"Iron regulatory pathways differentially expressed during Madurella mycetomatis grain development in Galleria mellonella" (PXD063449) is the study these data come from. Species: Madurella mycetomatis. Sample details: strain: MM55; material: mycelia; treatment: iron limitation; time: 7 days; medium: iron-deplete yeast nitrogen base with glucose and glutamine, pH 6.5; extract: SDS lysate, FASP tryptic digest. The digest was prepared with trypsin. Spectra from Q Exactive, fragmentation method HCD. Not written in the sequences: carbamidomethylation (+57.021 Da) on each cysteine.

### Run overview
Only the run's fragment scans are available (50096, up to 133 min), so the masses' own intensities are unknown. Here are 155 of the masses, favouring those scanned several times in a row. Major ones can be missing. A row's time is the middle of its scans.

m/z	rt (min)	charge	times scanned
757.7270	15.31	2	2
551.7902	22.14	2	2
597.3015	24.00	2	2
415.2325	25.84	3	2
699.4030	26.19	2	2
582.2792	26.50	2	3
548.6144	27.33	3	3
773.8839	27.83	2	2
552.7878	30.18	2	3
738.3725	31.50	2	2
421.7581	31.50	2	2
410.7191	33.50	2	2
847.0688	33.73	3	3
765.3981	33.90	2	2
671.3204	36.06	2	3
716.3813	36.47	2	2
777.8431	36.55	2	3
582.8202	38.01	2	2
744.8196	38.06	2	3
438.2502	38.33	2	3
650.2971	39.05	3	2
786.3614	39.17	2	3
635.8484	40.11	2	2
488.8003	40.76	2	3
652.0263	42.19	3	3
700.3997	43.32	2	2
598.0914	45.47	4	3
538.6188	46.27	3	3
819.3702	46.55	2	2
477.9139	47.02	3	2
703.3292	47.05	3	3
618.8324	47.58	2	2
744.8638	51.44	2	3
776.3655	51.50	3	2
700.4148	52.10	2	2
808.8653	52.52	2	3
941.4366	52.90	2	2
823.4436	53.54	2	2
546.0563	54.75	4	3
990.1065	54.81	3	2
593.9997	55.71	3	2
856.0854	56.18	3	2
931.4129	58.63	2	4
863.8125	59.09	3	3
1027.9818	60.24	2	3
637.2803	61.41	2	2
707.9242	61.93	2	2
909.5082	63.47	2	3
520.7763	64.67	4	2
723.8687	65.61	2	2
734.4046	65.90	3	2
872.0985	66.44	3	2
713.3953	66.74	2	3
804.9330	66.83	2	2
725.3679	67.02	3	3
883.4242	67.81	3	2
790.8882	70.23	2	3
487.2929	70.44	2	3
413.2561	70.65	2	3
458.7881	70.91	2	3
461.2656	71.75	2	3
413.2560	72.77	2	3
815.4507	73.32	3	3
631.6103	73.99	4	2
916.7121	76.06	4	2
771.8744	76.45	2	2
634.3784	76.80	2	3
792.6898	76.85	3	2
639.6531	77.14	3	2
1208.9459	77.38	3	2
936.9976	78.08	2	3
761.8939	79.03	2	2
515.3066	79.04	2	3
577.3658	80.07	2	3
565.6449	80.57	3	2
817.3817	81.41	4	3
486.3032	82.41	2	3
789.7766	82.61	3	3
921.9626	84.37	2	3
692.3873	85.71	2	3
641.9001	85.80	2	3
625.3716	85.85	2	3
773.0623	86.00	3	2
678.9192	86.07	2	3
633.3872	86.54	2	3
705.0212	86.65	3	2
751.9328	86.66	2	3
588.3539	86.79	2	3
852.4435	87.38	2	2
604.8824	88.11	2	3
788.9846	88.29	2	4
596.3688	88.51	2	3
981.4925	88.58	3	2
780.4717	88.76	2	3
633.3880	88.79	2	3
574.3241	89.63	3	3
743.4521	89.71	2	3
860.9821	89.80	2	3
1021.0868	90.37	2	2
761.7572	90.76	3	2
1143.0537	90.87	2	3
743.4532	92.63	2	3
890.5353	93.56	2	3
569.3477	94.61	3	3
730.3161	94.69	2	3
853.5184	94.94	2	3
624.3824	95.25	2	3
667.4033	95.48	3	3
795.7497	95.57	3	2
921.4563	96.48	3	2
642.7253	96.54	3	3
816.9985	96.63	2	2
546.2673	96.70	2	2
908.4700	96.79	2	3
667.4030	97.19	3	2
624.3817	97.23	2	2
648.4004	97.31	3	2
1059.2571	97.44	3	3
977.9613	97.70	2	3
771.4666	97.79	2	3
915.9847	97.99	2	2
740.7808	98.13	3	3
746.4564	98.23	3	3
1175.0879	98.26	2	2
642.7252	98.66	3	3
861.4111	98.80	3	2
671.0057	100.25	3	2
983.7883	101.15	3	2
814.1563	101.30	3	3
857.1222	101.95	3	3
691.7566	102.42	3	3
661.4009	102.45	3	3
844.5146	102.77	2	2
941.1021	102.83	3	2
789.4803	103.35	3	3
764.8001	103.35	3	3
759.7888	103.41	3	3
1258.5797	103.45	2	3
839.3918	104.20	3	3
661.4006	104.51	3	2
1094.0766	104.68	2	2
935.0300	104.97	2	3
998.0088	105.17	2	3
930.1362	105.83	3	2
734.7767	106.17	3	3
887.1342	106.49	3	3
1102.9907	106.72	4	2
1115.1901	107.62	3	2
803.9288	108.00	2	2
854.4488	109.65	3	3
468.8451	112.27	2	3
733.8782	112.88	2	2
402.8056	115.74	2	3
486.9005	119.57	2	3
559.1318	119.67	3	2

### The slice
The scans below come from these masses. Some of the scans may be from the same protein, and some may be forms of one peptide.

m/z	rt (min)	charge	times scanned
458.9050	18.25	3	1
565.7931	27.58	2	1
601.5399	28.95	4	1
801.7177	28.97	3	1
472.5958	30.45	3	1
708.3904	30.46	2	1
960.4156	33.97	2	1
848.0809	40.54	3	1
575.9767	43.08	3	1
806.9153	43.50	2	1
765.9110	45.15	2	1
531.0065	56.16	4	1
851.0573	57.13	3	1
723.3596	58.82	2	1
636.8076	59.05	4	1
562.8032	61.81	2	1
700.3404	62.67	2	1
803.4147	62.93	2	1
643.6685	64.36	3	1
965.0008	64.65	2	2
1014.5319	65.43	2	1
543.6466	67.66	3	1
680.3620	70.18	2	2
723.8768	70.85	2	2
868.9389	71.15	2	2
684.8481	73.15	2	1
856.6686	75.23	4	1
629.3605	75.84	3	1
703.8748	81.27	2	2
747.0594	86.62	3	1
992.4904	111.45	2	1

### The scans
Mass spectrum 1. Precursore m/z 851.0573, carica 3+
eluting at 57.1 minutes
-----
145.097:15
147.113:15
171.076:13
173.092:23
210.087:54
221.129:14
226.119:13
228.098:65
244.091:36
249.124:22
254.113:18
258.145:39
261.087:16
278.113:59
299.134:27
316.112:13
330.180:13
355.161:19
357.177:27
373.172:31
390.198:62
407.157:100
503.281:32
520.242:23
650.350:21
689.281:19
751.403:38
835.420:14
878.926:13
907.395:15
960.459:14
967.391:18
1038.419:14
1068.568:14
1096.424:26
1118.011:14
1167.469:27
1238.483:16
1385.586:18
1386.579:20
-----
Best candidate: GSTAAEDYSGGRSEDAFVTFLNEK
Assignment confidence: 90%
Matched peaks: 147.113 (y1) | 390.198 (y3) | 503.281 (y4) | 650.350 (y5) | 751.403 (y6) | 1068.568 (y9) | 878.926 (y16 2+) | 960.459 (y17 2+) | 1118.011 (y20 2+) | 258.145 (y2-H2O) | 373.172 (y3-NH3) | 228.098 (b3-H2O) | 299.134 (b4-H2O) | 316.112 (internal-AED) | 357.177 (internal-LNE)

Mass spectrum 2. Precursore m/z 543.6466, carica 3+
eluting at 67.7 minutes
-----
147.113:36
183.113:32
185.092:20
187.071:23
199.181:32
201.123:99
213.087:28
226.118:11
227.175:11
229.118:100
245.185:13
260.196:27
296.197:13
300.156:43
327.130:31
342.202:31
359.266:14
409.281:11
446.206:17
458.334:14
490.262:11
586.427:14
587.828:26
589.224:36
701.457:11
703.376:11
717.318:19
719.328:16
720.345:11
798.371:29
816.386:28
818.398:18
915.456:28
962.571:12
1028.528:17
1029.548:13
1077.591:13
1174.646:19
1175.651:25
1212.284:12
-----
Best candidate: LDLIPDNFDKVVLK
Assignment confidence: 99%
Matched peaks: 147.113 (y1) | 260.196 (y2) | 359.266 (y3) | 458.334 (y4) | 586.427 (y5) | 701.457 (y6) | 962.571 (y8) | 1077.591 (y9) | 1174.646 (y10) | 587.828 (y10 2+) | 229.118 (b2) | 342.202 (b3) | 201.123 (a2) | 185.092 (internal-PD-CO) | 199.181 (internal-LI-CO) | 213.087 (internal-PD) | 227.175 (internal-LI) | 327.130 (internal-PDN) | 490.262 (internal-FDKV) | 589.224 (internal-PDNFD) | 717.318 (internal-PDNFDK) | 1175.651 (y10 isotope)

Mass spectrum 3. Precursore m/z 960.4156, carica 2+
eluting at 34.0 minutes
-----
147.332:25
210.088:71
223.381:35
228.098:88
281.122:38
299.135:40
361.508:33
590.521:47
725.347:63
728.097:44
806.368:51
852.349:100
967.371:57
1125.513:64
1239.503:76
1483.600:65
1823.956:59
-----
Best candidate: GSTAAEDYSGGRSEDAFVT
Assignment confidence: 60%
Matched peaks: 1125.513 (y11) | 1239.503 (b13) | 1483.600 (b15) | 228.098 (b3-H2O) | 299.135 (b4-H2O)

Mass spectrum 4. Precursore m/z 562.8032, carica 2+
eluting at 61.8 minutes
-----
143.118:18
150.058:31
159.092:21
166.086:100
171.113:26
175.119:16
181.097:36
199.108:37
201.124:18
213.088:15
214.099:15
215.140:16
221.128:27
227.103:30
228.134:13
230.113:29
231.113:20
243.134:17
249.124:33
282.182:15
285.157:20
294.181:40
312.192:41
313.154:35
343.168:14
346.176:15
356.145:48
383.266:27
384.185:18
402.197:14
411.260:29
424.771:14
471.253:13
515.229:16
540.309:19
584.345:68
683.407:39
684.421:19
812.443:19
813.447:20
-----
Best candidate: SGKPTLVEFF
Assignment confidence: 99%
Matched peaks: 166.086 (y1) | 313.154 (y2) | 471.253 (b5) | 584.345 (b6) | 683.407 (b7) | 812.443 (b8) | 294.181 (internal-PTL-H2O) | 312.192 (internal-PTL) | 411.260 (internal-PTLV) | 813.447 (b8 isotope)

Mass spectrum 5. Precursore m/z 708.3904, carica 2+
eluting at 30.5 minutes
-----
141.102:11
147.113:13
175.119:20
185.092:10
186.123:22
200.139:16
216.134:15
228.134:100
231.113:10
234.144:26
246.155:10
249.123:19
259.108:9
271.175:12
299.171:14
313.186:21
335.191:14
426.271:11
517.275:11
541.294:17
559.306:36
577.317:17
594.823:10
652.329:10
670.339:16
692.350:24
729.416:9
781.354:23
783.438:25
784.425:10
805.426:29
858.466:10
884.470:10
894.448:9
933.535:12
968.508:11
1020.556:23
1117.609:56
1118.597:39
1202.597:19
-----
Best candidate: GGLAPSKLDELTSK
Assignment confidence: 99%
Matched peaks: 147.113 (y1) | 234.144 (y2) | 335.191 (y3) | 577.317 (y5) | 692.350 (y6) | 805.426 (y7) | 1020.556 (y9) | 1117.609 (y10) | 559.306 (y10 2+) | 594.823 (y11 2+) | 228.134 (b3) | 299.171 (b4) | 968.508 (b10) | 541.294 (b11 2+) | 216.134 (y2-H2O) | 200.139 (a3) | 271.175 (a4) | 185.092 (internal-PS) | 313.186 (internal-PSK) | 426.271 (internal-PSKL) | 670.339 (internal-PSKLDE)

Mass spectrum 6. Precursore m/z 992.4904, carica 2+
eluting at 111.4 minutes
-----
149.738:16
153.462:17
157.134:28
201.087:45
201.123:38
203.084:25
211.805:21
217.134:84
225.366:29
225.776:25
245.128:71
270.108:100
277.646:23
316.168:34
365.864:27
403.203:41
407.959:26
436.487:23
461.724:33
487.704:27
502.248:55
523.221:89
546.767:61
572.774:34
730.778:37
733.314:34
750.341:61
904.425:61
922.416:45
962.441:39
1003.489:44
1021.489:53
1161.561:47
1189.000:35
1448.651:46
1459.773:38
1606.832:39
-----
Best candidate: unidentified

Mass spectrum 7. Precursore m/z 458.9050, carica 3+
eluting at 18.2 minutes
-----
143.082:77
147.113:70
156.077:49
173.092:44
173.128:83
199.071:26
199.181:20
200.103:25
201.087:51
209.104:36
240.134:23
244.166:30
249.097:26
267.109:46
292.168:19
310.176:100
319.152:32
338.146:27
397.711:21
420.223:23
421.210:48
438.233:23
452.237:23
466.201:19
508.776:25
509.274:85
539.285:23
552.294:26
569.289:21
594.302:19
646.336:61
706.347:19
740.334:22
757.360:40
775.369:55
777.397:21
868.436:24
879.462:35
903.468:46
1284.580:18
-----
Best candidate: AAESLKEHAQYK
Assignment confidence: 99%
Matched peaks: 147.113 (y1) | 310.176 (y2) | 438.233 (y3) | 509.274 (y4) | 646.336 (y5) | 775.369 (y6) | 903.468 (y7) | 452.237 (y7 2+) | 508.776 (y8 2+) | 552.294 (y9 2+) | 143.082 (b2) | 292.168 (y2-H2O) | 420.223 (y3-H2O) | 421.210 (y3-NH3) | 757.360 (y6-H2O) | 173.092 (internal-AE-CO) | 200.103 (internal-AQ) | 201.087 (internal-AE) | 209.104 (internal-HA) | 249.097 (internal-EH-H2O) | 267.109 (internal-EH) | 338.146 (internal-EHA) | 466.201 (internal-EHAQ)

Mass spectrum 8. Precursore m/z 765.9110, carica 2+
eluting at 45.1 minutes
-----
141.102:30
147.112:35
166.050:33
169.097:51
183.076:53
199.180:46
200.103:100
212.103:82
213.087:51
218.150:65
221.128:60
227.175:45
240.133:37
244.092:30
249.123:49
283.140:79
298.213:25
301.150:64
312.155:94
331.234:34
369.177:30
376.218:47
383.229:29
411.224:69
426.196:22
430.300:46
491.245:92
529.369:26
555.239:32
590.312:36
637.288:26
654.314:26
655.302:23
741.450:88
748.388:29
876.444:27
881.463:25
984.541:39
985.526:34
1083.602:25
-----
Best candidate: AQTFVNEPDVVIAK
Assignment confidence: 99%
Matched peaks: 147.112 (y1) | 218.150 (y2) | 331.234 (y3) | 430.300 (y4) | 529.369 (y5) | 741.450 (y7) | 984.541 (y9) | 1083.602 (y10) | 200.103 (b2) | 301.150 (b3) | 183.076 (b2-NH3) | 283.140 (b3-H2O) | 312.155 (internal-PDV) | 411.224 (internal-PDVV)

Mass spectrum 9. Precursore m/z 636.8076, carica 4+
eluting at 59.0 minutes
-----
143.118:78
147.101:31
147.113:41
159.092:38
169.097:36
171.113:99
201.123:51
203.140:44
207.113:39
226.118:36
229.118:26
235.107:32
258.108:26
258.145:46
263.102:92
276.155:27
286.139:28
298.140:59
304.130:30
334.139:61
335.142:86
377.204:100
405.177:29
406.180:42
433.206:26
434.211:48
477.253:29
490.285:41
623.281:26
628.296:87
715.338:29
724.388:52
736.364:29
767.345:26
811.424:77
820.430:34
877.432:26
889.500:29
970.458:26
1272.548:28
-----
Best candidate: SDKPAEYN[Deamidated]GGRDLESLSSFITEK
Assignment confidence: 80%
Matched peaks: 147.113 (y1) | 276.155 (y2) | 377.204 (y3) | 490.285 (y4) | 724.388 (y6) | 811.424 (y7) | 877.432 (y16 2+) | 628.296 (b6) | 767.345 (b14 2+) | 258.145 (y2-H2O) | 298.140 (internal-PAE)

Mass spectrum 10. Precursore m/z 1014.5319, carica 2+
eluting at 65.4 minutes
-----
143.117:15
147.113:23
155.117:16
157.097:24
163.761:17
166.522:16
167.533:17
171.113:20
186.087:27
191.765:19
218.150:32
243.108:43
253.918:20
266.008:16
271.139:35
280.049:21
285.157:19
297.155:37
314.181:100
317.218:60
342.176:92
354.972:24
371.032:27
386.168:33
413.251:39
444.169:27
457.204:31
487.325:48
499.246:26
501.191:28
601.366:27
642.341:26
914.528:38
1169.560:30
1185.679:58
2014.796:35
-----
Best candidate: VAGGGVDDTAGTIEALNAVVAK
Assignment confidence: 90%
Matched peaks: 147.113 (y1) | 218.150 (y2) | 317.218 (y3) | 487.325 (y5) | 601.366 (y6) | 914.528 (y9) | 1185.679 (y12) | 171.113 (b2) | 285.157 (b4) | 342.176 (b5) | 143.117 (a2) | 314.181 (a5) | 186.087 (internal-AGG) | 243.108 (internal-AGGG) | 271.139 (internal-GGGV)

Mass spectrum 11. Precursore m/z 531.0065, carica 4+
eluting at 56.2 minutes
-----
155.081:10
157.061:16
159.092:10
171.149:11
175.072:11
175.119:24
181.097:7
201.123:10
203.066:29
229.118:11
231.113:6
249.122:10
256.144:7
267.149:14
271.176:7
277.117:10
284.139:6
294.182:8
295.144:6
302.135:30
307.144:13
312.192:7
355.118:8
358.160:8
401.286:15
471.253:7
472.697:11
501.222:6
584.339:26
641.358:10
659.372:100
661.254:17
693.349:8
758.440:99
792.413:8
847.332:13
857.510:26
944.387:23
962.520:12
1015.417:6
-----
Best candidate: SGKPTLVEFFAPWCGHCK
Assignment confidence: 90%
Matched peaks: 307.144 (y2) | 501.222 (y4) | 661.254 (y5) | 847.332 (y6) | 944.387 (y7) | 472.697 (y7 2+) | 1015.417 (y8) | 471.253 (b5) | 584.339 (b6) | 159.092 (Imm-W)
Likely also present: SDVVEELLR, charge 2, m/z 530.29; its peaks: 175.119 (y1) | 203.066 (b2) | 302.135 (b3) | 401.286 (y3) | 659.372 (y5) | 758.440 (y6) | 857.510 (y7)

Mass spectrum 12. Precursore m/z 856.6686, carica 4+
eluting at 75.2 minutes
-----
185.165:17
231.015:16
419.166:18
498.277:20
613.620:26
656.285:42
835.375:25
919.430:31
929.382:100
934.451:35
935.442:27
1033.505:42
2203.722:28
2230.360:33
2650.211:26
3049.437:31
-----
Best candidate: not identified

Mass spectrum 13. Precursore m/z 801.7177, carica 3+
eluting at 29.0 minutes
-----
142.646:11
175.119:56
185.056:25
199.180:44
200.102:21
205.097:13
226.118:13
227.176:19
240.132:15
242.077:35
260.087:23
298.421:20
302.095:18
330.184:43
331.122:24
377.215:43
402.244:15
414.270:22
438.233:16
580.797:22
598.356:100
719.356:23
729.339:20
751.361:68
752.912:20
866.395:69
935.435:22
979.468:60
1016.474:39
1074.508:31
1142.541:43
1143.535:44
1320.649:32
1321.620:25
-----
Best candidate: LITTWSEDHGGLSASEEGETKR
Assignment confidence: 90%
Matched peaks: 175.119 (y1) | 719.356 (y6) | 935.435 (y8) | 1320.649 (y13) | 729.339 (y14 2+) | 227.176 (b2) | 199.180 (a2)

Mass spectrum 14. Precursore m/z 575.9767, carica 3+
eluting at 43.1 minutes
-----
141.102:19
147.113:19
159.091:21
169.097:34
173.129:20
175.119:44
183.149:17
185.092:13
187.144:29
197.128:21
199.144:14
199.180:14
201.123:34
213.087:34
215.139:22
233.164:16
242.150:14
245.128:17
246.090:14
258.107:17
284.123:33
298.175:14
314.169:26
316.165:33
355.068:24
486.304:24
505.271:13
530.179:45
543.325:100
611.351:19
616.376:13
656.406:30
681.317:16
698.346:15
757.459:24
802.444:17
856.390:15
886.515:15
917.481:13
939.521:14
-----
Best candidate: QLQEQAAAETIGPLTR
Assignment confidence: 99%
Matched peaks: 175.119 (y1) | 486.304 (y4) | 543.325 (y5) | 656.406 (y6) | 757.459 (y7) | 242.150 (b2) | 698.346 (b6) | 939.521 (y9-H2O) | 681.317 (b6-NH3)

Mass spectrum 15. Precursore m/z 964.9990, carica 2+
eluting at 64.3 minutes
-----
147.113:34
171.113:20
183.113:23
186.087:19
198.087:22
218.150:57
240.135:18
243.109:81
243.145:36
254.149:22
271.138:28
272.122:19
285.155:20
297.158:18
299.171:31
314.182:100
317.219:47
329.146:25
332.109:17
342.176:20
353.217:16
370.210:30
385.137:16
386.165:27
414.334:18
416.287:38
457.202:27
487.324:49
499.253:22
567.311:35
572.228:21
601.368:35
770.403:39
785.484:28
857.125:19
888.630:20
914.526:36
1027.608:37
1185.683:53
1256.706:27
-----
Compared with scan 10, this peptide measures about 99.07 Da lighter. Recurring here: that scan's y1, y2, y3, y5, y6, y9 and y12. Moved by the same mass: that scan's b4 to 186.087 (b3 here), b5 to 243.109 (b4 here).
Best candidate: AGGGVDDTAGTIEALNAVVAK
Assignment confidence: 99%
Matched peaks: 147.113 (y1) | 218.150 (y2) | 317.219 (y3) | 416.287 (y4) | 487.324 (y5) | 601.368 (y6) | 785.484 (y8) | 914.526 (y9) | 1027.608 (y10) | 1185.683 (y12) | 1256.706 (y13) | 186.087 (b3) | 243.109 (b4) | 342.176 (b5) | 457.202 (b6) | 572.228 (b7) | 314.182 (a5) | 171.113 (internal-AV) | 271.138 (internal-GGGV) | 272.122 (internal-GVD) | 285.155 (internal-NAV) | 299.171 (internal-ALN) | 329.146 (internal-GGVD) | 332.109 (internal-DDT) | 370.210 (internal-ALNA)

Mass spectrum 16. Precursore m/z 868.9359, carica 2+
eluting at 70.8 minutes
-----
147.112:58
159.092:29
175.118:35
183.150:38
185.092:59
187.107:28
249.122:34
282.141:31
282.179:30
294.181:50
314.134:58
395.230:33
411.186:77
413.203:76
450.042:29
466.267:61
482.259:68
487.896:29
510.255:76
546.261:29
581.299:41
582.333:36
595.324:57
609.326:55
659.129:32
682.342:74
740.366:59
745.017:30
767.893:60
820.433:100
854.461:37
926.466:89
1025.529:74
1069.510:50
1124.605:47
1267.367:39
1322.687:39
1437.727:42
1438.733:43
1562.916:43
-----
Best candidate: MAPPSEVVMLTDATFK
Assignment confidence: 99%
Matched peaks: 147.112 (y1) | 294.181 (y2) | 395.230 (y3) | 466.267 (y4) | 581.299 (y5) | 682.342 (y6) | 926.466 (y8) | 1025.529 (y9) | 1124.605 (y10) | 1437.727 (y13) | 767.893 (y14 2+) | 314.134 (internal-PSE) | 411.186 (internal-PPSE) | 413.203 (internal-PSEV) | 510.255 (internal-PPSEV) | 609.326 (internal-PPSEVV) | 1438.733 (y13 isotope)

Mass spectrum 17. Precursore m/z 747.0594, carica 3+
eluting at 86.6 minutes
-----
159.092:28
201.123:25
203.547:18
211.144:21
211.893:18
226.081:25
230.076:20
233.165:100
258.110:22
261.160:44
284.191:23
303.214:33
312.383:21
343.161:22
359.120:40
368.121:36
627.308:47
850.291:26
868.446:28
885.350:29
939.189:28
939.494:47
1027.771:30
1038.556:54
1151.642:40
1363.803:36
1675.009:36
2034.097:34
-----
Best candidate: FIENDIVGEALVALQHDDLK
Assignment confidence: 90%
Matched peaks: 627.308 (y5) | 868.446 (y7) | 939.494 (y8) | 1038.556 (y9) | 1151.642 (y10) | 261.160 (b2) | 233.165 (a2) | 258.110 (internal-GEA) | 343.161 (internal-NDI) | 359.120 (internal-END) | 368.121 (internal-HDD)

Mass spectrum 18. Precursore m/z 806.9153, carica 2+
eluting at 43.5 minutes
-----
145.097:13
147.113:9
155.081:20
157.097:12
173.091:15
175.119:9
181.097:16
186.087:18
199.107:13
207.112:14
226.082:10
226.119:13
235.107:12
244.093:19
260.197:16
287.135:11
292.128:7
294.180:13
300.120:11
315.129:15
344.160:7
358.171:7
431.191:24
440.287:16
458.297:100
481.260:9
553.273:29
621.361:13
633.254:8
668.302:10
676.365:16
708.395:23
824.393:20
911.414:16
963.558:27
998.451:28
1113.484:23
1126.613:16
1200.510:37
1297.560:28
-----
Best candidate: ATANEYGVVSYPTIK
Assignment confidence: 99%
Matched peaks: 147.113 (y1) | 260.197 (y2) | 458.297 (y4) | 621.361 (y5) | 708.395 (y6) | 963.558 (y9) | 1126.613 (y10) | 173.091 (b2) | 358.171 (b4) | 440.287 (y4-H2O) | 155.081 (b2-H2O) | 226.119 (b3-H2O) | 633.254 (b6-NH3) | 145.097 (a2) | 157.097 (internal-GV) | 181.097 (internal-PT-H2O) | 186.087 (internal-AN) | 199.107 (internal-PT) | 226.082 (internal-NE-H2O) | 244.093 (internal-NE) | 287.135 (internal-TAN) | 315.129 (internal-ANE)

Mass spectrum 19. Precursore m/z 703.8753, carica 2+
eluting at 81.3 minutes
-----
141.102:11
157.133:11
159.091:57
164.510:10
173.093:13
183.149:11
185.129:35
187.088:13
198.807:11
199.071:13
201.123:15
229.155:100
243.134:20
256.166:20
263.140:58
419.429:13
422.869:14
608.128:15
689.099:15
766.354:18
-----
Best candidate: no reliable match

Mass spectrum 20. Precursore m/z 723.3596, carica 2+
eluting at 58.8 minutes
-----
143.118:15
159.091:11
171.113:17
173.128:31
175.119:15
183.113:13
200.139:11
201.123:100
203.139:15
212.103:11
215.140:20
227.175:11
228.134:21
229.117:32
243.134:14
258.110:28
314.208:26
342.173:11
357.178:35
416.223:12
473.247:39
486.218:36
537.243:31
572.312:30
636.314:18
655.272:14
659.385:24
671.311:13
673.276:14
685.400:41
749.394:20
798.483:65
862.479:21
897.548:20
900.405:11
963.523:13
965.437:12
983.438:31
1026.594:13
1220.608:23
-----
Best candidate: VAGGGVDDTAGTIEAL
Assignment confidence: 90%
Matched peaks: 203.139 (y2) | 171.113 (b2) | 228.134 (b3) | 342.173 (b5) | 900.405 (b11) | 983.438 (b12-H2O) | 143.118 (a2) | 200.139 (a3)

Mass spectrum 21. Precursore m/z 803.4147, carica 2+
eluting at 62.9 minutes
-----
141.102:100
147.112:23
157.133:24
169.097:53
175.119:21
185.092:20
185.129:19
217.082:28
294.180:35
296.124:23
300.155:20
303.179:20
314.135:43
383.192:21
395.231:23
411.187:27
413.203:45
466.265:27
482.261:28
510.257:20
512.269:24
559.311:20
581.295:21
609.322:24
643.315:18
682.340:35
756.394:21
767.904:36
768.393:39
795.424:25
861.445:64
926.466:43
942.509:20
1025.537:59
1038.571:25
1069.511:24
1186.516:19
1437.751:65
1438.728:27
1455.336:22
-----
Compared with scan 16, the neutral mass is about 131.04 Da lighter. Recurring here: scan 16's y1, y2, y3, y4, y6, y8, y13 and y14 2+.
Best candidate: APPSEVVMLTDATFK
Assignment confidence: 99%
Matched peaks: 147.112 (y1) | 294.180 (y2) | 395.231 (y3) | 466.265 (y4) | 682.340 (y6) | 795.424 (y7) | 926.466 (y8) | 1437.751 (y13) | 767.904 (y14 2+) | 169.097 (b2) | 581.295 (b6) | 1025.537 (b10) | 141.102 (a2) | 185.092 (internal-PS) | 217.082 (internal-SE) | 296.124 (internal-PSE-H2O) | 314.135 (internal-PSE) | 411.187 (internal-PPSE) | 413.203 (internal-PSEV) | 510.257 (internal-PPSEV) | 512.269 (internal-PSEVV) | 609.322 (internal-PPSEVV) | 643.315 (internal-PSEVVM)

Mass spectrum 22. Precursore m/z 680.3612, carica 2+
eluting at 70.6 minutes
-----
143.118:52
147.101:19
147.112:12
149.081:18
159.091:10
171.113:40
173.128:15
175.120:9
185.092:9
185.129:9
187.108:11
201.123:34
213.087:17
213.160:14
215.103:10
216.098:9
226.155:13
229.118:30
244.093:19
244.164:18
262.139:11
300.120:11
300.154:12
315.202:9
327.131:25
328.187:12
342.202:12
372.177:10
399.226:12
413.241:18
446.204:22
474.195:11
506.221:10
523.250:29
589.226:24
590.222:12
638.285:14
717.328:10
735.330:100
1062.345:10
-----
Best candidate: AVLDLIPDNFDK
Assignment confidence: 99%
Matched peaks: 147.112 (y1) | 262.139 (y2) | 523.250 (y4) | 638.285 (y5) | 735.330 (y6) | 171.113 (b2) | 399.226 (b4) | 506.221 (y4-NH3) | 717.328 (y6-H2O) | 143.118 (a2) | 327.131 (internal-PDN) | 328.187 (internal-VLD) | 342.202 (internal-LDL) | 474.195 (internal-PDNF) | 589.226 (internal-PDNFD)

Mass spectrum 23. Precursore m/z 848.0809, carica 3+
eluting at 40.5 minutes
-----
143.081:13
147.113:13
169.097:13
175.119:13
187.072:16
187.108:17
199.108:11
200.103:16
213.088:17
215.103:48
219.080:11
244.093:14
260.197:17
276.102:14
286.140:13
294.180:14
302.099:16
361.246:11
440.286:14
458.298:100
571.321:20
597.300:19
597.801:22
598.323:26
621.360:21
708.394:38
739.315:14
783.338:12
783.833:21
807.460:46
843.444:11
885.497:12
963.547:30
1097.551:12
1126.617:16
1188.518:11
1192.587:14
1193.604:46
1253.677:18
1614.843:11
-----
Against scan 18, this peptide measures about 929.40 Da heavier. Shared peaks include scan 18's y1, y2, y4, y5, y6, y9 and y10.
Best candidate: VDADAENSKATANEYGVVSYPTIK
Assignment confidence: 90%
Matched peaks: 147.113 (y1) | 260.197 (y2) | 361.246 (y3) | 458.298 (y4) | 621.360 (y5) | 708.394 (y6) | 807.460 (y7) | 963.547 (y9) | 1126.617 (y10) | 215.103 (b2) | 286.140 (b3) | 440.286 (y4-H2O) | 187.108 (a2) | 187.072 (internal-DA) | 199.108 (internal-PT) | 244.093 (internal-EN) | 302.099 (internal-DAD)

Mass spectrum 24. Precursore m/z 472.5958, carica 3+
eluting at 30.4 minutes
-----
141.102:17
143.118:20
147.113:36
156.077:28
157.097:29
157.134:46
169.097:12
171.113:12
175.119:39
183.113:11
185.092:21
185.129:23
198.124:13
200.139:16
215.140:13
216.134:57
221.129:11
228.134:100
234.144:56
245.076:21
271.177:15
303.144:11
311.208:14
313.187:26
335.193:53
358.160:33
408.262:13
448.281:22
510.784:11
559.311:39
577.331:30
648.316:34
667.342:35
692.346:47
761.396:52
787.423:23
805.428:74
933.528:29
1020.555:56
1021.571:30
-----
The same neutral mass as scan 5, at another charge and at about the same time. The peaks in common include scan 5's b3, y1, y2, y3, y6, y7, y9 and y10 2+.
Best candidate: GGLAPSKLDELTSK
Assignment confidence: 99%
Matched peaks: 147.113 (y1) | 234.144 (y2) | 335.193 (y3) | 448.281 (y4) | 692.346 (y6) | 805.428 (y7) | 933.528 (y8) | 1020.555 (y9) | 510.784 (y9 2+) | 559.311 (y10 2+) | 228.134 (b3) | 216.134 (y2-H2O) | 787.423 (y7-H2O) | 200.139 (a3) | 141.102 (internal-AP-CO) | 143.118 (internal-GL-CO) | 157.097 (internal-PS-CO) | 157.134 (internal-LA-CO) | 169.097 (internal-AP) | 171.113 (internal-GL) | 185.092 (internal-PS) | 185.129 (internal-LA) | 215.140 (internal-LT) | 245.076 (internal-DE) | 313.187 (internal-PSK) | 358.160 (internal-LDE)

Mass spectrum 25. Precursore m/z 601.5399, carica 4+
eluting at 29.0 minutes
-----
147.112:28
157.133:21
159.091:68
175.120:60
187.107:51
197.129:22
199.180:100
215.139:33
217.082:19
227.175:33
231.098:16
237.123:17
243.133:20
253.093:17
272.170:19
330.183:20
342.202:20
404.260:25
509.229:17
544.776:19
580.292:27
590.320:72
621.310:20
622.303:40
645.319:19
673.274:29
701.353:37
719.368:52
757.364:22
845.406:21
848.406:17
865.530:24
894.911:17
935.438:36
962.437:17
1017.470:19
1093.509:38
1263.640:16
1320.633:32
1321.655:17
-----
Same neutral mass as scan 13, at another charge and at about the same time. Shared peaks include scan 13's b2, y1, y6, y8 and y13.
Best candidate: LITTWSEDHGGLSASEEGETKR
Assignment confidence: 99%
Matched peaks: 175.120 (y1) | 404.260 (y3) | 590.320 (y5) | 719.368 (y6) | 848.406 (y7) | 935.438 (y8) | 1093.509 (y10) | 1320.633 (y13) | 894.911 (y17 2+) | 227.175 (b2) | 701.353 (y6-H2O) | 199.180 (a2) | 197.129 (internal-IT-H2O) | 215.139 (internal-IT) | 217.082 (internal-SE) | 231.098 (internal-ET) | 253.093 (internal-DH) | 159.091 (Imm-W)

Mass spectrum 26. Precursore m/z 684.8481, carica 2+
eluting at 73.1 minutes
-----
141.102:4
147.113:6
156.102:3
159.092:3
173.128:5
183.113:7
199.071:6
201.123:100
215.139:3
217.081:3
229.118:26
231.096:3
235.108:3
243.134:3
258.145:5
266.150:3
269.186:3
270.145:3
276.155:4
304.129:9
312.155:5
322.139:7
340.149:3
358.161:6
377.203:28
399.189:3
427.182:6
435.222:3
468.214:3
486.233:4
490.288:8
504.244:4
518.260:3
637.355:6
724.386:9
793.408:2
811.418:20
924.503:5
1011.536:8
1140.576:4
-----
Best candidate: DLESLSSFITEK
Assignment confidence: 99%
Matched peaks: 147.113 (y1) | 276.155 (y2) | 377.203 (y3) | 490.288 (y4) | 637.355 (y5) | 724.386 (y6) | 811.418 (y7) | 924.503 (y8) | 1011.536 (y9) | 1140.576 (y10) | 229.118 (b2) | 358.161 (b3) | 258.145 (y2-H2O) | 793.408 (y7-H2O) | 340.149 (b3-H2O) | 427.182 (b4-H2O) | 201.123 (a2) | 199.071 (internal-ES-H2O) | 215.139 (internal-IT) | 217.081 (internal-ES) | 231.096 (internal-TE) | 235.108 (internal-SF) | 243.134 (internal-LE) | 304.129 (internal-SSF-H2O) | 322.139 (internal-SSF) | 435.222 (internal-LSSF)

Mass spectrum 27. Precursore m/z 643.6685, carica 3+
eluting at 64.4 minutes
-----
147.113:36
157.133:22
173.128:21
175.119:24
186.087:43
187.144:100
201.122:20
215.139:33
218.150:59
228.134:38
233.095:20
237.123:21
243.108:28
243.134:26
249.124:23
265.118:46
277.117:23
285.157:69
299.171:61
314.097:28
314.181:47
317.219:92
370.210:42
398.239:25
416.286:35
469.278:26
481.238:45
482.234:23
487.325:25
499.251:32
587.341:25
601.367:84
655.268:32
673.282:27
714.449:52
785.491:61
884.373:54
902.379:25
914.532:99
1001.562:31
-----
Same neutral mass as scan 15, at another charge and at about the same time. The peaks in common include that scan's y1, y2, y3, y4, y5, y6, y8 and y9.
Best candidate: AGGGVDDTAGTIEALNAVVAK
Assignment confidence: 99%
Matched peaks: 147.113 (y1) | 218.150 (y2) | 317.219 (y3) | 416.286 (y4) | 487.325 (y5) | 601.367 (y6) | 714.449 (y7) | 785.491 (y8) | 914.532 (y9) | 186.087 (b3) | 243.108 (b4) | 673.282 (b8) | 902.379 (b11) | 201.122 (y2-NH3) | 655.268 (b8-H2O) | 884.373 (b11-H2O) | 187.144 (internal-TI-CO) | 215.139 (internal-TI) | 228.134 (internal-LN) | 243.134 (internal-IE) | 285.157 (internal-NAV) | 299.171 (internal-ALN) | 370.210 (internal-ALNA) | 398.239 (internal-LNAV)

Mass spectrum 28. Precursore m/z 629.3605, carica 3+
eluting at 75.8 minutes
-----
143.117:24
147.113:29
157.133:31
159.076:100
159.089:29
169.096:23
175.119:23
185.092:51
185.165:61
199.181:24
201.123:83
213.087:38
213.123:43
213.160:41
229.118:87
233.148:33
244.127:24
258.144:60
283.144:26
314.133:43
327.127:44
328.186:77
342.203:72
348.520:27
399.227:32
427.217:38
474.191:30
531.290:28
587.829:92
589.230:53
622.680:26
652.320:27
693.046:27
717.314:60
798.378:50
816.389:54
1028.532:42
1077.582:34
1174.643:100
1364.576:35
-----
Against scan 2, the neutral mass is about 257.14 Da heavier. Shared peaks include scan 2's y1, y9, y10 and y10 2+.
Best candidate: SAVLDLIPDNFDKVVLK
Assignment confidence: 80%
Matched peaks: 147.113 (y1) | 1077.582 (y9) | 1174.643 (y10) | 587.829 (y10 2+) | 159.076 (b2) | 258.144 (b3) | 327.127 (internal-PDN) | 328.186 (internal-VLD) | 342.203 (internal-LDL) | 717.314 (internal-PDNFDK)

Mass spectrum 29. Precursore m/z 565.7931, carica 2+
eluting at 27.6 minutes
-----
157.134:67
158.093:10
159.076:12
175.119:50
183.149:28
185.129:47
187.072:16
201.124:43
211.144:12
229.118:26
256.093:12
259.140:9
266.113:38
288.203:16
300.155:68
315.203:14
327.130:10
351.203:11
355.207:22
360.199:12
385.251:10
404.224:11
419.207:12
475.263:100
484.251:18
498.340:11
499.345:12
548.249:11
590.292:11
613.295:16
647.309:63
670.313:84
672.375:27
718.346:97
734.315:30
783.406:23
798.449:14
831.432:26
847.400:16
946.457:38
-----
Best candidate: ALDIAGDAGATR
Assignment confidence: 99%
Matched peaks: 175.119 (y1) | 404.224 (y4) | 475.263 (y5) | 590.292 (y6) | 647.309 (y7) | 718.346 (y8) | 831.432 (y9) | 946.457 (y10) | 185.129 (b2) | 300.155 (b3) | 158.093 (y1-NH3) | 259.140 (y2-NH3) | 157.134 (a2) | 159.076 (internal-DA-CO) | 187.072 (internal-DA) | 201.124 (internal-LD-CO) | 229.118 (internal-LD)

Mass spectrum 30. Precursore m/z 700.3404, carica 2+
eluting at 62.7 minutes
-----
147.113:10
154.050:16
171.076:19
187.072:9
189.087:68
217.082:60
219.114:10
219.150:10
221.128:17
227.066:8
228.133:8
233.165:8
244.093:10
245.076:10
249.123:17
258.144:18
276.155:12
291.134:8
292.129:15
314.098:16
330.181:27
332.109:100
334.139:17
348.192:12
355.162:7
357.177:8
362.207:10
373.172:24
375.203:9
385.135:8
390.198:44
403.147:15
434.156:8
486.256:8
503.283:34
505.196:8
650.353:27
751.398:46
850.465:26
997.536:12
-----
Compared with scan 1, this peptide measures about 1151.48 Da lighter. The peaks in common include that scan's y1, y3, y4, y5 and y6.
Best candidate: SEDAFVTFLNEK
Assignment confidence: 99%
Matched peaks: 147.113 (y1) | 276.155 (y2) | 390.198 (y3) | 503.283 (y4) | 650.353 (y5) | 751.398 (y6) | 850.465 (y7) | 997.536 (y8) | 217.082 (b2) | 332.109 (b3) | 403.147 (b4) | 258.144 (y2-H2O) | 373.172 (y3-NH3) | 486.256 (y4-NH3) | 314.098 (b3-H2O) | 385.135 (b4-H2O) | 189.087 (a2) | 187.072 (internal-DA) | 219.114 (internal-AF) | 221.128 (internal-TF-CO) | 227.066 (internal-ED-H2O) | 228.133 (internal-LN) | 244.093 (internal-NE) | 245.076 (internal-ED) | 249.123 (internal-TF) | 330.181 (internal-FVT-H2O) | 334.139 (internal-DAF) | 348.192 (internal-FVT) | 357.177 (internal-LNE) | 362.207 (internal-TFL) | 375.203 (internal-FLN)

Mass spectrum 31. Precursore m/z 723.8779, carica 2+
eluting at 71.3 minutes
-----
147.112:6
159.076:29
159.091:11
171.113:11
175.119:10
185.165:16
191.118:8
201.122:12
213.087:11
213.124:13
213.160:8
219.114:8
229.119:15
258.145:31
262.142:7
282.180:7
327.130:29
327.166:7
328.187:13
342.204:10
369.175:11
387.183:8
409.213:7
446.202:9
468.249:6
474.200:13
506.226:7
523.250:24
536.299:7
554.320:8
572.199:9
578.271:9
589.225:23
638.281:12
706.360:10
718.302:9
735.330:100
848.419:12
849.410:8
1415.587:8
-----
Relative to scan 22, this peptide measures about 87.03 Da heavier. The peaks in common include that scan's y1, y2, y4, y5 and y6. Shifted by that mass: scan 22's b2 to 258.145 (b3 here).
Best candidate: SAVLDLIPDNFDK
Assignment confidence: 99%
Matched peaks: 147.112 (y1) | 262.142 (y2) | 409.213 (y3) | 523.250 (y4) | 638.281 (y5) | 735.330 (y6) | 848.419 (y7) | 159.076 (b2) | 258.145 (b3) | 506.226 (y4-NH3) | 718.302 (y6-NH3) | 468.249 (b5-H2O) | 171.113 (internal-AV) | 185.165 (internal-VL-CO) | 201.122 (internal-LD-CO) | 213.087 (internal-PD) | 213.160 (internal-VL) | 229.119 (internal-LD) | 327.130 (internal-PDN) | 328.187 (internal-VLD) | 342.204 (internal-LDL) | 474.200 (internal-PDNF) | 589.225 (internal-PDNFD)

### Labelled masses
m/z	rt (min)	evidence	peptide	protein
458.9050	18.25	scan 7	AAESLKEHAQYK	protein disulfide-isomerase (A0A175WBI8)
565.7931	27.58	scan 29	ALDIAGDAGATR	Protein atp12, mitochondrial (A0A175VP37)
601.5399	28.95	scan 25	LITTWSEDHGGLSASEEGETKR	Protein atp12, mitochondrial (A0A175VP37)
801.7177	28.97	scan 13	LITTWSEDHGGLSASEEGETKR	Protein atp12, mitochondrial (A0A175VP37)
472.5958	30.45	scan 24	GGLAPSKLDELTSK	protein disulfide-isomerase (A0A175WBI8)
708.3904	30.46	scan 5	GGLAPSKLDELTSK	protein disulfide-isomerase (A0A175WBI8)
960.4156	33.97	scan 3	GSTAAEDYSGGRSEDAFVT (uncertain)	protein disulfide-isomerase (A0A175WBI8), if the peptide is right
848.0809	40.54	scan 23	VDADAENSKATANEYGVVSYPTIK	protein disulfide-isomerase (A0A175WBI8)
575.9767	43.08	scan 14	QLQEQAAAETIGPLTR	Protein atp12, mitochondrial (A0A175VP37)
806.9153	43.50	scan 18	ATANEYGVVSYPTIK	protein disulfide-isomerase (A0A175WBI8)
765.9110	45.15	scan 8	AQTFVNEPDVVIAK	protein disulfide-isomerase (A0A175WBI8)
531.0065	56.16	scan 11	SGKPTLVEFFAPWCGHCK	protein disulfide-isomerase (A0A175WBI8)
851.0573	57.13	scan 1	GSTAAEDYSGGRSEDAFVTFLNEK	protein disulfide-isomerase (A0A175WBI8)
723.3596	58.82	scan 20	VAGGGVDDTAGTIEAL	protein disulfide-isomerase (A0A175WBI8)
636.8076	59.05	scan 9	SDKPAEYN[Deamidated]GGRDLESLSSFITEK (uncertain)	protein disulfide-isomerase (A0A175WBI8), if the peptide is right
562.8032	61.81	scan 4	SGKPTLVEFF	protein disulfide-isomerase (A0A175WBI8)
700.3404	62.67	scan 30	SEDAFVTFLNEK	protein disulfide-isomerase (A0A175WBI8)
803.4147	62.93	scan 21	APPSEVVMLTDATFK	protein disulfide-isomerase (A0A175WBI8)
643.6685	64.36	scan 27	AGGGVDDTAGTIEALNAVVAK	protein disulfide-isomerase (A0A175WBI8)
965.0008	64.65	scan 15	AGGGVDDTAGTIEALNAVVAK	protein disulfide-isomerase (A0A175WBI8)
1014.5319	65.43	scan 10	VAGGGVDDTAGTIEALNAVVAK	protein disulfide-isomerase (A0A175WBI8)
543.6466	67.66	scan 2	LDLIPDNFDKVVLK	protein disulfide-isomerase (A0A175WBI8)
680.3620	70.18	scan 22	AVLDLIPDNFDK	protein disulfide-isomerase (A0A175WBI8)
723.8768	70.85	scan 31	SAVLDLIPDNFDK	protein disulfide-isomerase (A0A175WBI8)
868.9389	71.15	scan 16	MAPPSEVVMLTDATFK	protein disulfide-isomerase (A0A175WBI8)
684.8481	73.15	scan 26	DLESLSSFITEK	protein disulfide-isomerase (A0A175WBI8)
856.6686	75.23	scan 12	unlabelled	-
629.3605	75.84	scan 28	SAVLDLIPDNFDKVVLK (uncertain)	protein disulfide-isomerase (A0A175WBI8), if the peptide is right
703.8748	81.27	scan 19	unlabelled	-
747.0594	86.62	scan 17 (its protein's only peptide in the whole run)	FIENDIVGEALVALQHDDLK	Protein STE50 (A0A175VX96) (rests on one peptide)
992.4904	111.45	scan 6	unlabelled	-

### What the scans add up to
- Scans 1, 2, 4, 5, 7, 8, 10, 11, 15, 16, 18, 20, 21, 22, 23, 24, 26, 27, 30 and 31: 18 peptides of protein disulfide-isomerase (MMYC01_203543, A0A175WBI8). These scans cover residues 20-54, 117-128, 137-152, 184-221, 226-249, 255-276, 293-304 and 337-350 of its 370 residues. Scans 3, 9 and 28 may belong here too.
- Scans 13, 14, 25 and 29: 3 peptides of Protein atp12, mitochondrial (MMYC01_210499, A0A175VP37). These scans cover residues 172-183, 225-240 and 301-322 of its 384 residues.